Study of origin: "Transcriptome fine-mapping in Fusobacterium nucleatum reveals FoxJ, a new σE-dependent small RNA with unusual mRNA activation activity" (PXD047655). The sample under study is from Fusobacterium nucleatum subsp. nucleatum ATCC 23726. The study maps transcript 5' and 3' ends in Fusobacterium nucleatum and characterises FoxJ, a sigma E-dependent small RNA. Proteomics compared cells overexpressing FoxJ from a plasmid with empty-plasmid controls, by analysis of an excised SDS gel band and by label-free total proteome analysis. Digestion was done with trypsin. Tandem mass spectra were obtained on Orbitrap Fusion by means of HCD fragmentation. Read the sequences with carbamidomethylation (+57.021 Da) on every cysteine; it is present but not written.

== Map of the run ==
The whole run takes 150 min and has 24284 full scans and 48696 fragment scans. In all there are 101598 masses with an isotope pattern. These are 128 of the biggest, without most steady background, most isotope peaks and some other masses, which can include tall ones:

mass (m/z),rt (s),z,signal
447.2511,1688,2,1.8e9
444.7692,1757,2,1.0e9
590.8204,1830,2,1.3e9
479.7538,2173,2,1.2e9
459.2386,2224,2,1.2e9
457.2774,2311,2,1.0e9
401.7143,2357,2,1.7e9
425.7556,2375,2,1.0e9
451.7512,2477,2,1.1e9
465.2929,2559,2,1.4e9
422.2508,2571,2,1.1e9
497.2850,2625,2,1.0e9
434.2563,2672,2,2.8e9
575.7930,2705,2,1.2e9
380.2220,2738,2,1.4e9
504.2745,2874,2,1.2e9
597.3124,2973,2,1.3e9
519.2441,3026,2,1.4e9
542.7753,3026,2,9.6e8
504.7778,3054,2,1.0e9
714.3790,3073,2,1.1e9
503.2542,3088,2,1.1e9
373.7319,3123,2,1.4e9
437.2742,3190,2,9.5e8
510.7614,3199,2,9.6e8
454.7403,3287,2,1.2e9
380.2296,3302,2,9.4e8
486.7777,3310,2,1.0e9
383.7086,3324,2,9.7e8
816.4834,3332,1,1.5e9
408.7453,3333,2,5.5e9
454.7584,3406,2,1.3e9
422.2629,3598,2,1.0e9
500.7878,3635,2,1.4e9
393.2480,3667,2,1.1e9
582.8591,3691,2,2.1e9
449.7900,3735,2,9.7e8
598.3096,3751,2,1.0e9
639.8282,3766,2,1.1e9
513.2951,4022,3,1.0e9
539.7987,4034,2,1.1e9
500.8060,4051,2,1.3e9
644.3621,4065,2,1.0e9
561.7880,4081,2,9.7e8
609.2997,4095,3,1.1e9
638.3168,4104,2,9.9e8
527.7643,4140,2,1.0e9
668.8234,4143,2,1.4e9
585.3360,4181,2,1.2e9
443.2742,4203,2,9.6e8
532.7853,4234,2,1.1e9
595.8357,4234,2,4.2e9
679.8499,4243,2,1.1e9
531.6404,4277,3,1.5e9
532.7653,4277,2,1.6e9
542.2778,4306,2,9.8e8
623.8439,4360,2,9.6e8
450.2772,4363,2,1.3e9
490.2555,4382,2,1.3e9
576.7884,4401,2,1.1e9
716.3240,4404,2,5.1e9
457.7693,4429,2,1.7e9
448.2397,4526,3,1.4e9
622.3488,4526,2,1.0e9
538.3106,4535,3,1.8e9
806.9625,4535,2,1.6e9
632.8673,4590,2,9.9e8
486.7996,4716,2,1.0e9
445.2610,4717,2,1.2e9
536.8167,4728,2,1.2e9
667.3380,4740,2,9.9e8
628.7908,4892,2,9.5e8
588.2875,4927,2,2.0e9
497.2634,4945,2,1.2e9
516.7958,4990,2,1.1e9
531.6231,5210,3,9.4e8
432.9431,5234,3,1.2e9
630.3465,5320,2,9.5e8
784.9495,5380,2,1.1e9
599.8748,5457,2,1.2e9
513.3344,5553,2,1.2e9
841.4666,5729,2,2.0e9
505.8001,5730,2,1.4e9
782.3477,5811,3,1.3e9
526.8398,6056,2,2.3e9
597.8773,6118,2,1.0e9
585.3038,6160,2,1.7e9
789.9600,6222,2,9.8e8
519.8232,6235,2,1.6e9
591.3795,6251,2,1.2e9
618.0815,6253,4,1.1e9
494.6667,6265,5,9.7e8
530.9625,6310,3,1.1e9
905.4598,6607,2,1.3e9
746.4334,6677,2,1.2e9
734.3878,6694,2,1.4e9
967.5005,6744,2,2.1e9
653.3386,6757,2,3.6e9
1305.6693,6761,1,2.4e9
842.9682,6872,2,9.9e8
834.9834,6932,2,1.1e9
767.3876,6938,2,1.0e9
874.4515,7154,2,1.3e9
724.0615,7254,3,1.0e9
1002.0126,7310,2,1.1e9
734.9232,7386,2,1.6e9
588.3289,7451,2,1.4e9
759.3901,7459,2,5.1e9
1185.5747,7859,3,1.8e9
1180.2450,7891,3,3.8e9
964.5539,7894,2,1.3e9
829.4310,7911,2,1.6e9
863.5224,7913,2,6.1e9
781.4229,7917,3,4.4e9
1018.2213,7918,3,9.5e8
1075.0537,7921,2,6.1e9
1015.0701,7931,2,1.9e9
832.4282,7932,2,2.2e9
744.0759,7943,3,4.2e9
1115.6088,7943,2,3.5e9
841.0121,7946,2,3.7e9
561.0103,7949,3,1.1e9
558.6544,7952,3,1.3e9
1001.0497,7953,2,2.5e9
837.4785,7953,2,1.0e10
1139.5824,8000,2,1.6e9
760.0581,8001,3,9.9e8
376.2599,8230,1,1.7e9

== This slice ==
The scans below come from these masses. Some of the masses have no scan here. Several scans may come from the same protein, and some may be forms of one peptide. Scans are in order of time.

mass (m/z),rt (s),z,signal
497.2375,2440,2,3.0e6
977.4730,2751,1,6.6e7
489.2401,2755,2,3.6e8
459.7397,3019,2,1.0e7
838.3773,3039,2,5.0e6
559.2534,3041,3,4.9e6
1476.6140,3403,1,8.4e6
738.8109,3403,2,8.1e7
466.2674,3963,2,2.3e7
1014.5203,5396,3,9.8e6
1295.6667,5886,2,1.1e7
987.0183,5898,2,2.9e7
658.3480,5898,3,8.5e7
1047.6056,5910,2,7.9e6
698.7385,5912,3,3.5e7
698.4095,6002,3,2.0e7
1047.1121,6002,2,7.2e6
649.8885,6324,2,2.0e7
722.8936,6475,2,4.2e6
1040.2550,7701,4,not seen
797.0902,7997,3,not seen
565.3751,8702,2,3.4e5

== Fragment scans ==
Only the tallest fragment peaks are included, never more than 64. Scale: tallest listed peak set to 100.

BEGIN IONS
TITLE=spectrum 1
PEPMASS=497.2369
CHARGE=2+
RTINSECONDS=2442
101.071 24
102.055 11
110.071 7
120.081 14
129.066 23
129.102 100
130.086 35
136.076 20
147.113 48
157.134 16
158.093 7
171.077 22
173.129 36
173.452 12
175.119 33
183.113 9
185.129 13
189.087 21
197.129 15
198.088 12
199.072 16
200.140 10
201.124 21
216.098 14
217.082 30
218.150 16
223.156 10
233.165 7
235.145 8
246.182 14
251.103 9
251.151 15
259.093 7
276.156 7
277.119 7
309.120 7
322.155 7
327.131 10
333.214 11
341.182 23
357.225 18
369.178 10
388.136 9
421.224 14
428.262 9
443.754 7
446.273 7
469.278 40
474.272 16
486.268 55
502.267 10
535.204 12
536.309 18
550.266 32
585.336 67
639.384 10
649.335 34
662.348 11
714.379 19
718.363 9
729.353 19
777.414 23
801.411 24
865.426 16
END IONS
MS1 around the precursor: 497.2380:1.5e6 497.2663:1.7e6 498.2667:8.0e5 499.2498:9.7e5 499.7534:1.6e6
Ion assignments: 175.119 [y1]; 322.155 [y2]; 421.224 [y3]; 550.266 [y4]; 649.335 [y5]; 129.066 [b2]; 216.098 [b3]; 158.093 [y1-17]; 357.225 [y3-64]; 486.268 [y4-64]; 585.336 [y5-64]; 714.379 [y6-64]; 801.411 [y7-64]; 198.088 [b3-18]; 327.131 [b4-18]; 101.071 [a2]; 102.055 [Imm-E]
Peptide: GASEVEVM[Oxidation]R (prob. 99%)
From: Large ribosomal subunit protein bL28 (rpmB, Q8RDR9)

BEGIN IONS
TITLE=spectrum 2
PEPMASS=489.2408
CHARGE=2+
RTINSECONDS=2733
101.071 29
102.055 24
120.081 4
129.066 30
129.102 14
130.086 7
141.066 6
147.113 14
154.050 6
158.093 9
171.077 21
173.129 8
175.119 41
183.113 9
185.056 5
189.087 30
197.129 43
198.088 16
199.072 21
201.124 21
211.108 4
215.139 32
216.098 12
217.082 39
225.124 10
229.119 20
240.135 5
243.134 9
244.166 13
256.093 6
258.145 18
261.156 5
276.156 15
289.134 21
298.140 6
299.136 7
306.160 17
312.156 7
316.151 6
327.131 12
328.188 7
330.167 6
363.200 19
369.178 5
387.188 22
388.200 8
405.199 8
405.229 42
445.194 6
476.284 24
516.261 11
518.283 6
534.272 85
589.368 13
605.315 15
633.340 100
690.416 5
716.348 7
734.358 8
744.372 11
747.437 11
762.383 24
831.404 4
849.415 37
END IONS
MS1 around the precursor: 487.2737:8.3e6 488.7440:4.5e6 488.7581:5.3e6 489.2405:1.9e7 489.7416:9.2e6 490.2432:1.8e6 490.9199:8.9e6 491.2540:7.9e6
Compared with scan 1, this peptide measures about 15.99 Da lighter. The peaks in common include that scan's b2, b3 and y1. Shifted by that mass: that scan's y2 to 306.160, y3 to 405.229, y4 to 534.272, y5 to 633.340.
Ion assignments: 175.119 [y1]; 306.160 [y2]; 405.229 [y3]; 534.272 [y4]; 633.340 [y5]; 762.383 [y6]; 849.415 [y7]; 129.066 [b2]; 216.098 [b3]; 158.093 [y1-17]; 289.134 [y2-17]; 388.200 [y3-17]; 516.261 [y4-18]; 744.372 [y6-18]; 831.404 [y7-18]; 198.088 [b3-18]; 327.131 [b4-18]; 101.071 [a2]; 189.087 [int SE-28]; 199.072 [int SE-18]; 201.124 [int EV-28]; 211.108 [int EV-18]; 217.082 [int SE]; 229.119 [int EV]; 298.140 [int SEV-18]; 316.151 [int SEV]; 328.188 [int VEV]; 387.188 [int ASEV]; 445.194 [int SEVE]; 102.055 [Imm-E]
Peptide: GASEVEVMR (prob. 99%)
From: Large ribosomal subunit protein bL28 (rpmB, Q8RDR9)
Apparently also in the isolation window: ELESLEEK (2+, m/z 488.75): 147.113 [y1]; 243.134 [b2]; 276.156 [y2]; 405.199 [y3]; 518.283 [y4]; 605.315 [y5]; 734.358 [y6]

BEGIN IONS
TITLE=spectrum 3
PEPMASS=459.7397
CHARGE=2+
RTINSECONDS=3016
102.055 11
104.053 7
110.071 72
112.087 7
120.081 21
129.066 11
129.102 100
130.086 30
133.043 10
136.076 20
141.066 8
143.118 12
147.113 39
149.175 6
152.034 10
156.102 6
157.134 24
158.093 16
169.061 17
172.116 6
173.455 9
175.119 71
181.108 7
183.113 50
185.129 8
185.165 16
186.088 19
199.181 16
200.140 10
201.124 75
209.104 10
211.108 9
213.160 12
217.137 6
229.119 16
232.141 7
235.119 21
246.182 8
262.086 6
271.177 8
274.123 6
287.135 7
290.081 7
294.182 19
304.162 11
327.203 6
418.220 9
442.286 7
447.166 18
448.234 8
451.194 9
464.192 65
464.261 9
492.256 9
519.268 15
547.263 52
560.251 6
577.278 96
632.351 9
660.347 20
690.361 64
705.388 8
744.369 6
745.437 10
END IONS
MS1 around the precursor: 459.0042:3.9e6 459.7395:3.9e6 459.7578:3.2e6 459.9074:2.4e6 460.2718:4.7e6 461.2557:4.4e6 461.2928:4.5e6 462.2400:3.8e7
Ion assignments: 175.119 [y1]; 304.162 [y2]; 464.192 [y3]; 577.278 [y4]; 690.361 [y5]; 229.119 [b2]; 158.093 [y1-17]; 287.135 [y2-17]; 447.166 [y3-17]; 560.251 [y4-17]; 211.108 [b2-18]; 102.055 [a1]; 201.124 [a2]; 112.087 [Imm-R-17]; 133.043 [Imm-C(cam)]
Peptide: EVILCER (prob. 99%)
From: 3-deoxy-7-phosphoheptulonate synthase (aroF, D5RB66)

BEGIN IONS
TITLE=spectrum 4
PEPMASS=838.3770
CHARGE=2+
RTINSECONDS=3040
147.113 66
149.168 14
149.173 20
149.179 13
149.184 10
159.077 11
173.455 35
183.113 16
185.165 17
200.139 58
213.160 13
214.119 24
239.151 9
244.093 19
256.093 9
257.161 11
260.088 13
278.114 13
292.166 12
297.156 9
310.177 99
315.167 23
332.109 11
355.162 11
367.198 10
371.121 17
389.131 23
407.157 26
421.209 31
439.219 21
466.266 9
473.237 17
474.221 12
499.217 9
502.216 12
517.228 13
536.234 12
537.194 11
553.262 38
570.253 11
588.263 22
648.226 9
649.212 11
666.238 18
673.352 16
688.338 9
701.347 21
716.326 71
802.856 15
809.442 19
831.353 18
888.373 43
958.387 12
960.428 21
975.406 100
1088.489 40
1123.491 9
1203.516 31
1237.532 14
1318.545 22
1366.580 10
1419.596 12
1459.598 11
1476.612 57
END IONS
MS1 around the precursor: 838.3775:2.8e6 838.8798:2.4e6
Ion assignments: 147.113 [y1]; 310.177 [y2]; 439.219 [y3]; 553.262 [y4]; 716.326 [y5]; 831.353 [y6]; 888.373 [y7]; 975.406 [y8]; 1088.489 [y9]; 1203.516 [y10]; 1318.545 [y11]; 1419.596 [y12]; 1476.612 [y13]; 802.856 [y14^2+]; 200.139 [b2]; 257.161 [b3]; 473.237 [b5]; 588.263 [b6]; 701.347 [b7]; 960.428 [b10]; 1123.491 [b11]; 1237.532 [b12]; 1366.580 [b13]; 292.166 [y2-18]; 421.209 [y3-18]; 536.234 [y4-17]; 958.387 [y8-17]; 1459.598 [y13-17]; 183.113 [b2-17]; 239.151 [b3-18]; 570.253 [b6-18]; 673.352 [a7]; 159.077 [int GT]; 244.093 [int NE]; 260.088 [int SGD]; 278.114 [int YN]; 332.109 [int TDD]; 389.131 [int GTDD]; 407.157 [int YNE]
Peptide: AKGTDDISGDYNEYK (prob. 99%)
From: DUF4367 domain-containing protein (HMPREF0397_0255, D5RAM0)

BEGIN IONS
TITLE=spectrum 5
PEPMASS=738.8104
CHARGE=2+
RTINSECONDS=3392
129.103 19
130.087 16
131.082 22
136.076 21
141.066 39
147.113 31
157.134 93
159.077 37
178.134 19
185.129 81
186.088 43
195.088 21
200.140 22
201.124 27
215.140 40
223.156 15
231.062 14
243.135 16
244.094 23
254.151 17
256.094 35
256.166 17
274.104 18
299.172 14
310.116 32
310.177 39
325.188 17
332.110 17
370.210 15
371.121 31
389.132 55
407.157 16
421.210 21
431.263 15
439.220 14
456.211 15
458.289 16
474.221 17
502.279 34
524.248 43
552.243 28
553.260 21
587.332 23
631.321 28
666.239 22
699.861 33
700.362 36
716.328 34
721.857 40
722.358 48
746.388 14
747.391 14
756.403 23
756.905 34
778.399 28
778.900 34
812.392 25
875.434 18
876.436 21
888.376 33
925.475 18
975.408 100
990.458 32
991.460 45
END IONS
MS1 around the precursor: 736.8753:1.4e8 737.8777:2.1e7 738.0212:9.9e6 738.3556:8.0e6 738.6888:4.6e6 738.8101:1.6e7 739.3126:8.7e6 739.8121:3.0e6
Compared with scan 4, this peptide measures about 199.13 Da lighter. The peaks in common include that scan's y1, y2, y3, y4, y5, y7 and y8. Shifted by that mass: that scan's b5 to 274.104 (b3 here), b6 to 389.132 (b4 here).
Ion assignments: 147.113 [y1]; 310.177 [y2]; 439.220 [y3]; 553.260 [y4]; 716.328 [y5]; 888.376 [y7]; 975.408 [y8]; 159.077 [b2]; 274.104 [b3]; 389.132 [b4]; 129.103 [y1-18]; 130.087 [y1-17]; 421.210 [y3-18]; 141.066 [b2-18]; 256.094 [b3-18]; 371.121 [b4-18]; 131.082 [a2]; 332.110 [int TDD]; 407.157 [int YNE]; 136.076 [Imm-Y]
Peptide: GTDDISGDYNEYK (prob. 99%)
From: DUF4367 domain-containing protein (HMPREF0397_0255, D5RAM0)

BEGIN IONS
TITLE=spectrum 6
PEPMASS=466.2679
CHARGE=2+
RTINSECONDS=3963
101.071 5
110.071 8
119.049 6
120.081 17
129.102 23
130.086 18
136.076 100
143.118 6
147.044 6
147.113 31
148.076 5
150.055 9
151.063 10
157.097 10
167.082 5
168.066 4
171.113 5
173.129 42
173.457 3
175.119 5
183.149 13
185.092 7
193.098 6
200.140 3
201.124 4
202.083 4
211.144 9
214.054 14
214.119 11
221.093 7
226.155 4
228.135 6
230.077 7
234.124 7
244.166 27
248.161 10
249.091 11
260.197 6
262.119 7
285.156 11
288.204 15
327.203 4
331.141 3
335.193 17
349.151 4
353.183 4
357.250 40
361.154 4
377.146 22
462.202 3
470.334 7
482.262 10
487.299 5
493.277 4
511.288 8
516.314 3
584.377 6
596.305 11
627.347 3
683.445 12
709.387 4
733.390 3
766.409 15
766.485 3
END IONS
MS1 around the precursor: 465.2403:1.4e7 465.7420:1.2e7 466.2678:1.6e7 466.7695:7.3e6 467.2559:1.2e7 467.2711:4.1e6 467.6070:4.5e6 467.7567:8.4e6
Ion assignments: 175.119 [y1]; 288.204 [y2]; 516.314 [y4]; 202.083 [b2]; 511.288 [b5-18]
Peptide: SNTIIDIR (prob. 20%); else GVLDWTIK (prob. 5%); else another sequence or form (prob. 75%)
Another sequence also explains some of the peaks.
From: 3-deoxy-7-phosphoheptulonate synthase (aroF, D5RB66), if the peptide is right

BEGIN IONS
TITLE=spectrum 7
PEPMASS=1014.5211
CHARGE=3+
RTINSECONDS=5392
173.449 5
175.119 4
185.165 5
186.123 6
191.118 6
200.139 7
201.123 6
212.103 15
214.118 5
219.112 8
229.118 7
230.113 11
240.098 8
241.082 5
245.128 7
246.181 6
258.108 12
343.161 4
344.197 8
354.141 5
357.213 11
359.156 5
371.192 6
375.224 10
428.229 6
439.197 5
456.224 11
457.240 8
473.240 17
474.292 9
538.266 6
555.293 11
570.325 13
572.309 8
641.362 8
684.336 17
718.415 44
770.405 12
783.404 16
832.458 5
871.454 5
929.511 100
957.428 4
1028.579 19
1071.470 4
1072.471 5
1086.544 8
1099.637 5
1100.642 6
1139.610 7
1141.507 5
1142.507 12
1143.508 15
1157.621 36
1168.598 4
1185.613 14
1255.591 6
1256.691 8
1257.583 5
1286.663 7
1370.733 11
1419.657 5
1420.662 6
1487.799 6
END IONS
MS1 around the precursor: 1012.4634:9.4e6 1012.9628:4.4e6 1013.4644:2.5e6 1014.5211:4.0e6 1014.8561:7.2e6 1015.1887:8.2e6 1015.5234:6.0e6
Ion assignments: 246.181 [y2]; 375.224 [y3]; 474.292 [y4]; 718.415 [y6]; 832.458 [y7]; 929.511 [y8]; 1028.579 [y9]; 1157.621 [y10]; 1256.691 [y11]; 1370.733 [y12]; 200.139 [b2]; 457.240 [b4]; 570.325 [b5]; 641.362 [b6]; 770.405 [b7]; 871.454 [b8]; 1086.544 [b10]; 1185.613 [b11]; 1286.663 [b12]; 357.213 [y3-18]; 1139.610 [y10-18]; 186.123 [int NV-28]; 201.123 [int VT]; 212.103 [int PN]; 214.118 [int NV]; 229.118 [int VE]; 230.113 [int TQ]; 240.098 [int QE-18]; 245.128 [int PF]; 258.108 [int QE]; 343.161 [int NVE]; 344.197 [int PFV]; 359.156 [int TQE]; 371.192 [int QEI]; 456.224 [int PNPF]; 473.240 [int PFVE]; 555.293 [int PNPFV]; 572.309 [int PFVEV]; 684.336 [int PNPFVE]
Peptide: AKQEIAETTNVTQEQNVEVPNPFVEVK (prob. 99%)
From: DUF4367 domain-containing protein (HMPREF0397_0255, D5RAM0)

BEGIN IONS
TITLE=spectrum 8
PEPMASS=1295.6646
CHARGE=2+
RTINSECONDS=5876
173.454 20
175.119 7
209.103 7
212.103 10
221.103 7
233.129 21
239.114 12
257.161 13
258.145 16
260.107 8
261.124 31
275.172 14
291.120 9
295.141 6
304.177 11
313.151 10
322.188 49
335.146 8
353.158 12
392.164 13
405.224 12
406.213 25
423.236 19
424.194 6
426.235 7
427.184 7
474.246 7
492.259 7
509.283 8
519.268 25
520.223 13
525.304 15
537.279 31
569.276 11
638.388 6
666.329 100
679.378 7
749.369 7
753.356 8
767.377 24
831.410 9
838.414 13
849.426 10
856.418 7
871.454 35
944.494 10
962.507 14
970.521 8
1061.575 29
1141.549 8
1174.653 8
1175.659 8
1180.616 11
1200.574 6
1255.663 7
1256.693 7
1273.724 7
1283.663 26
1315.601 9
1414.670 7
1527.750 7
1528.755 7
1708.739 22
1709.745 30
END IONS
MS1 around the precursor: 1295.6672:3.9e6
Ion assignments: none
Peptide: not identified

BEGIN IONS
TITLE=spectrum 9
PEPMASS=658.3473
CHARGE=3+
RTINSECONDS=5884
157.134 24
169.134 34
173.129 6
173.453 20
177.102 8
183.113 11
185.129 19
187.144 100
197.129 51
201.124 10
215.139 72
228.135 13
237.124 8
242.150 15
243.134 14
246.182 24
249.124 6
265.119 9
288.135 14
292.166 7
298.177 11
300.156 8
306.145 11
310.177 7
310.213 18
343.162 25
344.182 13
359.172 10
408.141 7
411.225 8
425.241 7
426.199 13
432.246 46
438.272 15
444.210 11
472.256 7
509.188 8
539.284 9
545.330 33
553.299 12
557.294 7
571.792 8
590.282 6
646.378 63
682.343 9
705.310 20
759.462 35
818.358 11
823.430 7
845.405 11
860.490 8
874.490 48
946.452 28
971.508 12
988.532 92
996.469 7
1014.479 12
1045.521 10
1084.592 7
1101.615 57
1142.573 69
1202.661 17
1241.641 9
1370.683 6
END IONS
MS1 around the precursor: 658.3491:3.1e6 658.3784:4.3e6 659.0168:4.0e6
Ion assignments: 438.272 [y3]; 553.299 [y4]; 682.343 [y5]; 845.405 [y6]; 946.452 [y7]; 1045.521 [y8]; 1142.573 [y9]; 571.792 [y9^2+]; 1241.641 [y10]; 1370.683 [y11]; 185.129 [b2]; 242.150 [b3]; 472.256 [b5-18]; 157.134 [a2]
Peptide: IAGFTLEVPVTYEDYKK (prob. 95%)
From: DUF4367 domain-containing protein (HMPREF0397_0255, D5RAM0)
Apparently also in the isolation window: LTLNDLTLGEVK (2+, m/z 658.38): 215.139 [b2]; 246.182 [y2]; 432.246 [y4]; 545.330 [y5]; 557.294 [b5]; 646.378 [y6]; 759.462 [y7]; 874.490 [y8]; 988.532 [y9]; 1101.615 [y10]; 1202.661 [y11]

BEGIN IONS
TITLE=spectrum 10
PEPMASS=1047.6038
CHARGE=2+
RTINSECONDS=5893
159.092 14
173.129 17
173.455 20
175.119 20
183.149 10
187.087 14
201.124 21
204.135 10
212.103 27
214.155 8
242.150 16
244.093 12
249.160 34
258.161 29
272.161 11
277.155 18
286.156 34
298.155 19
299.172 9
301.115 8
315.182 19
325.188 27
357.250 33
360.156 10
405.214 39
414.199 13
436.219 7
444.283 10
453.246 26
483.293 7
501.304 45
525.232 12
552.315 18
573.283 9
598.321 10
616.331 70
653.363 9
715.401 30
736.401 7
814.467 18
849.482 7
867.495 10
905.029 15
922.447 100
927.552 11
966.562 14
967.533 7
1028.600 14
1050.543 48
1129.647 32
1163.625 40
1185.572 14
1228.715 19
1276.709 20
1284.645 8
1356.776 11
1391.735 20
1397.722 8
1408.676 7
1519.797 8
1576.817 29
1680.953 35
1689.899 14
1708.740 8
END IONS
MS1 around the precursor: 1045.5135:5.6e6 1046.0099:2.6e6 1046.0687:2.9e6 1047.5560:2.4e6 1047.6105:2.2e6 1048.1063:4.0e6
Ion assignments: 357.250 [y3]; 444.283 [y4]; 501.304 [y5]; 616.331 [y6]; 715.401 [y7]; 814.467 [y8]; 927.552 [y9]; 1028.600 [y10]; 1129.647 [y11]; 1228.715 [y12]; 1356.776 [y13]; 1680.953 [y16]; 905.029 [y17^2+]; 286.156 [b2]; 483.293 [y5-18]; 598.321 [y6-18]; 258.161 [a2]; 325.188 [int PNL]; 453.246 [int PNLQ]; 552.315 [int PNLQV]; 653.363 [int PNLQVT]; 159.092 [Imm-W]
Peptide: VWKPNLQVTTLVVN[Deamidated]GSPIK (prob. 99%)
From: Large ribosomal subunit protein bL28 (rpmB, Q8RDR9)

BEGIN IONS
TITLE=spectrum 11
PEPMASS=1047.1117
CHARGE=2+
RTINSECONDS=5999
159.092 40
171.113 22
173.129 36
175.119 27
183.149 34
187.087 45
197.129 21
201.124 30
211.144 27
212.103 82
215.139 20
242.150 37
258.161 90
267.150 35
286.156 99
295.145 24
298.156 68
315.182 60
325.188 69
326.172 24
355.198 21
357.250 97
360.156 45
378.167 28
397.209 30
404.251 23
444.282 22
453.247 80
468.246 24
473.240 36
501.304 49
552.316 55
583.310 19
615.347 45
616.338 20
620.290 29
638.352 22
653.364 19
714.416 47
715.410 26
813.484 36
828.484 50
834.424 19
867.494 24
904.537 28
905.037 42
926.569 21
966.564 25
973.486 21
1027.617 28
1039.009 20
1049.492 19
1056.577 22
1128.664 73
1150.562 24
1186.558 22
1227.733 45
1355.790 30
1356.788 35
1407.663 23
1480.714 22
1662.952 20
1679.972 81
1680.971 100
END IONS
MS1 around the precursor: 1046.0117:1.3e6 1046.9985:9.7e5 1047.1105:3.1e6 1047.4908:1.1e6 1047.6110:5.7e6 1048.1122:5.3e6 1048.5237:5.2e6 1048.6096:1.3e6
Compared with scan 10, the neutral mass is about 0.98 Da lighter. The peaks in common include scan 10's b2, y3, y4 and y5. Shifted by that mass: scan 10's y6 to 615.347, y7 to 714.416, y8 to 813.484, y9 to 926.569, y10 to 1027.617.
Ion assignments: 357.250 [y3]; 444.282 [y4]; 501.304 [y5]; 615.347 [y6]; 714.416 [y7]; 813.484 [y8]; 926.569 [y9]; 1027.617 [y10]; 1128.664 [y11]; 1227.733 [y12]; 1355.790 [y13]; 1679.972 [y16]; 904.537 [y17^2+]; 286.156 [b2]; 1662.952 [y16-17]; 258.161 [a2]; 325.188 [int PNL]; 355.198 [int GSPI]; 453.247 [int PNLQ]; 552.316 [int PNLQV]; 653.364 [int PNLQVT]; 159.092 [Imm-W]; 905.037 [y17^2+ M+1]; 1356.788 [y13 M+1]; 1680.971 [y16 M+1]
Peptide: VWKPNLQVTTLVVNGSPIK (prob. 99%)
From: Large ribosomal subunit protein bL28 (rpmB, Q8RDR9)

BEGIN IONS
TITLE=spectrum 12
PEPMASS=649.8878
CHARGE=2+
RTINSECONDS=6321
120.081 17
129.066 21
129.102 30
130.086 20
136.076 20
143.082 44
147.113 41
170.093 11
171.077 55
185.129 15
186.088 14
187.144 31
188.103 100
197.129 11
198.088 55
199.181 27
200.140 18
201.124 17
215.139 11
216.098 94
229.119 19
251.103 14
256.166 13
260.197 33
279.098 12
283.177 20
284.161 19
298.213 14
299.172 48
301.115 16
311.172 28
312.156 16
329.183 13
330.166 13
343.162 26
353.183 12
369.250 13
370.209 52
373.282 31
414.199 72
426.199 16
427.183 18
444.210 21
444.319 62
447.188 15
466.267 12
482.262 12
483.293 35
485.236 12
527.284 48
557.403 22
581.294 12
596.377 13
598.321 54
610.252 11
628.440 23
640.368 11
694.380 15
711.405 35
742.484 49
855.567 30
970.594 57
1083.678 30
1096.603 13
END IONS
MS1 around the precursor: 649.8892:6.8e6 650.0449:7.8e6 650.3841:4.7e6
Ion assignments: 147.113 [y1]; 260.197 [y2]; 373.282 [y3]; 444.319 [y4]; 557.403 [y5]; 628.440 [y6]; 742.484 [y7]; 855.567 [y8]; 970.594 [y9]; 1083.678 [y10]; 216.098 [b2]; 329.183 [b3]; 444.210 [b4]; 129.102 [y1-18]; 130.086 [y1-17]; 198.088 [b2-18]; 311.172 [b3-18]; 312.156 [b3-17]; 426.199 [b4-18]; 427.183 [b4-17]; 188.103 [a2]; 185.129 [int AI]; 186.088 [int NA]; 187.144 [int TL-28]; 197.129 [int TL-18]; 201.124 [int LD-28]; 215.139 [int TL]; 229.119 [int LD]; 256.166 [int AIA]; 298.213 [int IAL]; 299.172 [int INA]; 330.166 [int TLD]; 343.162 [int DIN]; 369.250 [int AIAL]; 370.209 [int NAIA]; 414.199 [int DINA]
Peptide: NTLDINAIALIK (prob. 99%)
From: 3-deoxy-7-phosphoheptulonate synthase (aroF, D5RB66)

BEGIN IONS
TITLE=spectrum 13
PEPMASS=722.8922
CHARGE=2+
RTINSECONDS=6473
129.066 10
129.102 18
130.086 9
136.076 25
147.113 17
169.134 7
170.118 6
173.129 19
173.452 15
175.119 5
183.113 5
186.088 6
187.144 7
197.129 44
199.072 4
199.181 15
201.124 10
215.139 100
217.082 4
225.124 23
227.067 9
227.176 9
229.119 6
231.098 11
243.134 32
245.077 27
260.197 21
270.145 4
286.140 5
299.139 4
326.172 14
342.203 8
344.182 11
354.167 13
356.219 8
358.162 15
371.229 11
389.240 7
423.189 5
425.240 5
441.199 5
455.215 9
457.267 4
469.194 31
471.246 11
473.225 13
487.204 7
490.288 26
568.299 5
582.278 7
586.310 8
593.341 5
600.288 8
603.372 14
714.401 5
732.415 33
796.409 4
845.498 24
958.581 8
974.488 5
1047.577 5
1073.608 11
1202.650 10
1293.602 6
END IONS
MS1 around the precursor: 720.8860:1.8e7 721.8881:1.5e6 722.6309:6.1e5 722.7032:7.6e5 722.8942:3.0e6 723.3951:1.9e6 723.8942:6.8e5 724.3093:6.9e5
Ion assignments: 147.113 [y1]; 260.197 [y2]; 389.240 [y3]; 490.288 [y4]; 603.372 [y5]; 732.415 [y6]; 845.498 [y7]; 958.581 [y8]; 1073.608 [y9]; 1202.650 [y10]; 243.134 [b2]; 487.204 [b4]; 600.288 [b5]; 129.102 [y1-18]; 130.086 [y1-17]; 371.229 [y3-18]; 714.401 [y6-18]; 225.124 [b2-18]; 354.167 [b3-18]; 469.194 [b4-18]; 582.278 [b5-18]; 215.139 [a2]; 344.182 [a3]; 199.181 [int LI-28]; 201.124 [int DL-28]; 217.082 [int ED-28]; 227.067 [int ED-18]; 227.176 [int LI]; 229.119 [int DL]; 231.098 [int TE]; 245.077 [int ED]; 342.203 [int DLI]; 356.219 [int LIE]; 358.162 [int IED]; 457.267 [int IEIT]; 471.246 [int IEDL]; 473.225 [int EITE]
Peptide: EIEDLIEITEIK (prob. 99%)
From: 3-deoxy-7-phosphoheptulonate synthase (aroF, D5RB66)

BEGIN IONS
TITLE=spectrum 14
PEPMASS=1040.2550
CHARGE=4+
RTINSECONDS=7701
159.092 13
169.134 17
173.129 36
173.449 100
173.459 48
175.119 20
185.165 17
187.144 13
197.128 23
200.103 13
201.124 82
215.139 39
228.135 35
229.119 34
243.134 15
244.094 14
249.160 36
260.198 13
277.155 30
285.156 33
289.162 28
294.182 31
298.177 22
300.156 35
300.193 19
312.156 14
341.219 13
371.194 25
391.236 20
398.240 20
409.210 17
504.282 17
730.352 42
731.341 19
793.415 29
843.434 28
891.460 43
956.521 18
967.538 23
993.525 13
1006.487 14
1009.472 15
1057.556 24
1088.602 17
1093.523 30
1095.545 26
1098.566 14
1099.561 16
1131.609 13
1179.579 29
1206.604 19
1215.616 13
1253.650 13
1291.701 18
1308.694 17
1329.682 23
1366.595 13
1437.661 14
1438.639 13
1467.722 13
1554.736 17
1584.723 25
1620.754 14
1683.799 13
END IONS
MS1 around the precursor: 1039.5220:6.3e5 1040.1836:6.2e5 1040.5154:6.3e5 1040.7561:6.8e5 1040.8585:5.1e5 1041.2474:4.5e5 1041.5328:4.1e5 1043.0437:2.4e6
Ion assignments: 294.182 [y2]; 409.210 [y3]; 891.460 [y8]; 1006.487 [y9]; 1093.523 [y10]; 1206.604 [y11]; 1437.661 [y13]; 201.124 [b2]; 300.193 [b3]; 277.155 [y2-17]; 504.282 [y4-18]; 173.129 [a2]; 200.103 [int AGA]; 244.094 [int GAN[Deamidated]]; 298.177 [int PVT]
Peptide: SLVEPVTLAGIFAGAN[Deamidated]GAMVEVHENPDCALSDGPQSLDFK selected as M+1 (prob. 60%); else SLVEPVTLAGIFAGANGAMVEVHENPDCALSDGPQSLDFK selected as M+2 (prob. 15%); else SLVEPVTLAGIFAGANGAMVEVHEN[Deamidated]PDCALSDGPQSLDFK selected as M+1 (prob. 10%)
Either deamidation, or the instrument picked a heavier isotope.
From: 3-deoxy-7-phosphoheptulonate synthase (aroF, D5RB66)

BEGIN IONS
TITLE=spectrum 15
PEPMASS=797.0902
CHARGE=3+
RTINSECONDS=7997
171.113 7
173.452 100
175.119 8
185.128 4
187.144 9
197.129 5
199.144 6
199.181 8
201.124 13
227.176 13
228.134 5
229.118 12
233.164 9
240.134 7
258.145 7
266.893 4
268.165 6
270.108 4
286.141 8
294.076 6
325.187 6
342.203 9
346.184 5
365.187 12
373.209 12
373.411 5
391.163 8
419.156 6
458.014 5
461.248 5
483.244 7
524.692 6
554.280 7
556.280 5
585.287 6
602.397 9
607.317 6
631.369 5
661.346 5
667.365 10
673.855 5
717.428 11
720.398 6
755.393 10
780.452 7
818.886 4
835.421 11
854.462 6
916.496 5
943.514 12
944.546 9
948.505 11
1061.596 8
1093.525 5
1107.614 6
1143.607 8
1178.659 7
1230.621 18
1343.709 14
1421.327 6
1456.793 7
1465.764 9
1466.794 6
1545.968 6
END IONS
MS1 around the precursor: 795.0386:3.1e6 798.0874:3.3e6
Ion assignments: 175.119 [y1]; 346.184 [y3]; 483.244 [y4]; 554.280 [y5]; 667.365 [y6]; 780.452 [y7]; 943.514 [y8]; 1230.621 [y11]; 1343.709 [y12]; 1456.793 [y13]; 171.113 [b2]; 258.145 [b3]; 240.134 [b3-18]; 373.209 [int LSAT]; 391.163 [int NEF]
Peptide: GLSATINEFLLSAEYIIAHGNR (prob. 99%)
From: 3-deoxy-7-phosphoheptulonate synthase (aroF, D5RB66)

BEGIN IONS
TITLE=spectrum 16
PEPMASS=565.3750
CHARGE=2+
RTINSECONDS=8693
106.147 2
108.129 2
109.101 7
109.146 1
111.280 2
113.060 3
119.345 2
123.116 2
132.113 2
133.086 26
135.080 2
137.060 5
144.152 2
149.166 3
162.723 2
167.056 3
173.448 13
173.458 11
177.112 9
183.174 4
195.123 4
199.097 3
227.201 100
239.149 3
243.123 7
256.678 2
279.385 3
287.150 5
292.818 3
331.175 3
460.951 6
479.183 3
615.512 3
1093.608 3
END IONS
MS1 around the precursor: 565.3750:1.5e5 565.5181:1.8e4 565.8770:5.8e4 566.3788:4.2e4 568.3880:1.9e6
Ion assignments: none
Peptide: not identified

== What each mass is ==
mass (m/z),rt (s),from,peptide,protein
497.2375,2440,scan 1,GASEVEVM[Oxidation]R,rpmB
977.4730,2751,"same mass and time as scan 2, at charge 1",GASEVEVMR,rpmB
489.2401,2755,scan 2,GASEVEVMR,rpmB
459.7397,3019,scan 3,EVILCER,aroF
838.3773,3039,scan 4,AKGTDDISGDYNEYK,DUF4367 domain-containing protein (D5RAM0)
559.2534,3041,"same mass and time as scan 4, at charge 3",AKGTDDISGDYNEYK,DUF4367 domain-containing protein (D5RAM0)
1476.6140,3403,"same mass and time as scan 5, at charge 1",GTDDISGDYNEYK,DUF4367 domain-containing protein (D5RAM0)
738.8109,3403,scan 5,GTDDISGDYNEYK,DUF4367 domain-containing protein (D5RAM0)
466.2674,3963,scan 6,SNTIIDIR (only a guess),"aroF, if the peptide is right"
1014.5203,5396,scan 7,AKQEIAETTNVTQEQNVEVPNPFVEVK,DUF4367 domain-containing protein (D5RAM0)
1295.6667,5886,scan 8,not assigned,-
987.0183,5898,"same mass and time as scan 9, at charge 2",IAGFTLEVPVTYEDYKK,DUF4367 domain-containing protein (D5RAM0)
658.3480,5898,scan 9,IAGFTLEVPVTYEDYKK,DUF4367 domain-containing protein (D5RAM0)
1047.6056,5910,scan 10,VWKPNLQVTTLVVN[Deamidated]GSPIK,rpmB
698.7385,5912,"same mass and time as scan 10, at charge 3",VWKPNLQVTTLVVN[Deamidated]GSPIK,rpmB
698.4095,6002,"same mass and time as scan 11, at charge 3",VWKPNLQVTTLVVNGSPIK,rpmB
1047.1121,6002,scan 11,VWKPNLQVTTLVVNGSPIK,rpmB
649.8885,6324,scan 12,NTLDINAIALIK,aroF
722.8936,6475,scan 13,EIEDLIEITEIK,aroF
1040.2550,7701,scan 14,SLVEPVTLAGIFAGAN[Deamidated]GAMVEVHENPDCALSDGPQSLDFK selected as M+1 (uncertain),aroF
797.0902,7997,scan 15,GLSATINEFLLSAEYIIAHGNR,aroF
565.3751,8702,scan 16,not assigned,-

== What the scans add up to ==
- Scans 1, 2, 10 and 11: 2 peptides of Large ribosomal subunit protein bL28 (rpmB, Q8RDR9). These scans cover residues 27-45 and 58-66 of its 85 residues.
- Scans 3, 12, 13, 14 and 15: 5 peptides of 3-deoxy-7-phosphoheptulonate synthase (aroF, D5RB66). These scans cover residues 52-63, 206-234, 245-256 and 275-314 of its 334 residues. Scan 6 may belong here too.
- Scans 4, 5, 7 and 9: 4 peptides of DUF4367 domain-containing protein (HMPREF0397_0255, D5RAM0). These scans cover residues 23-49, 57-73 and 103-117 of its 172 residues.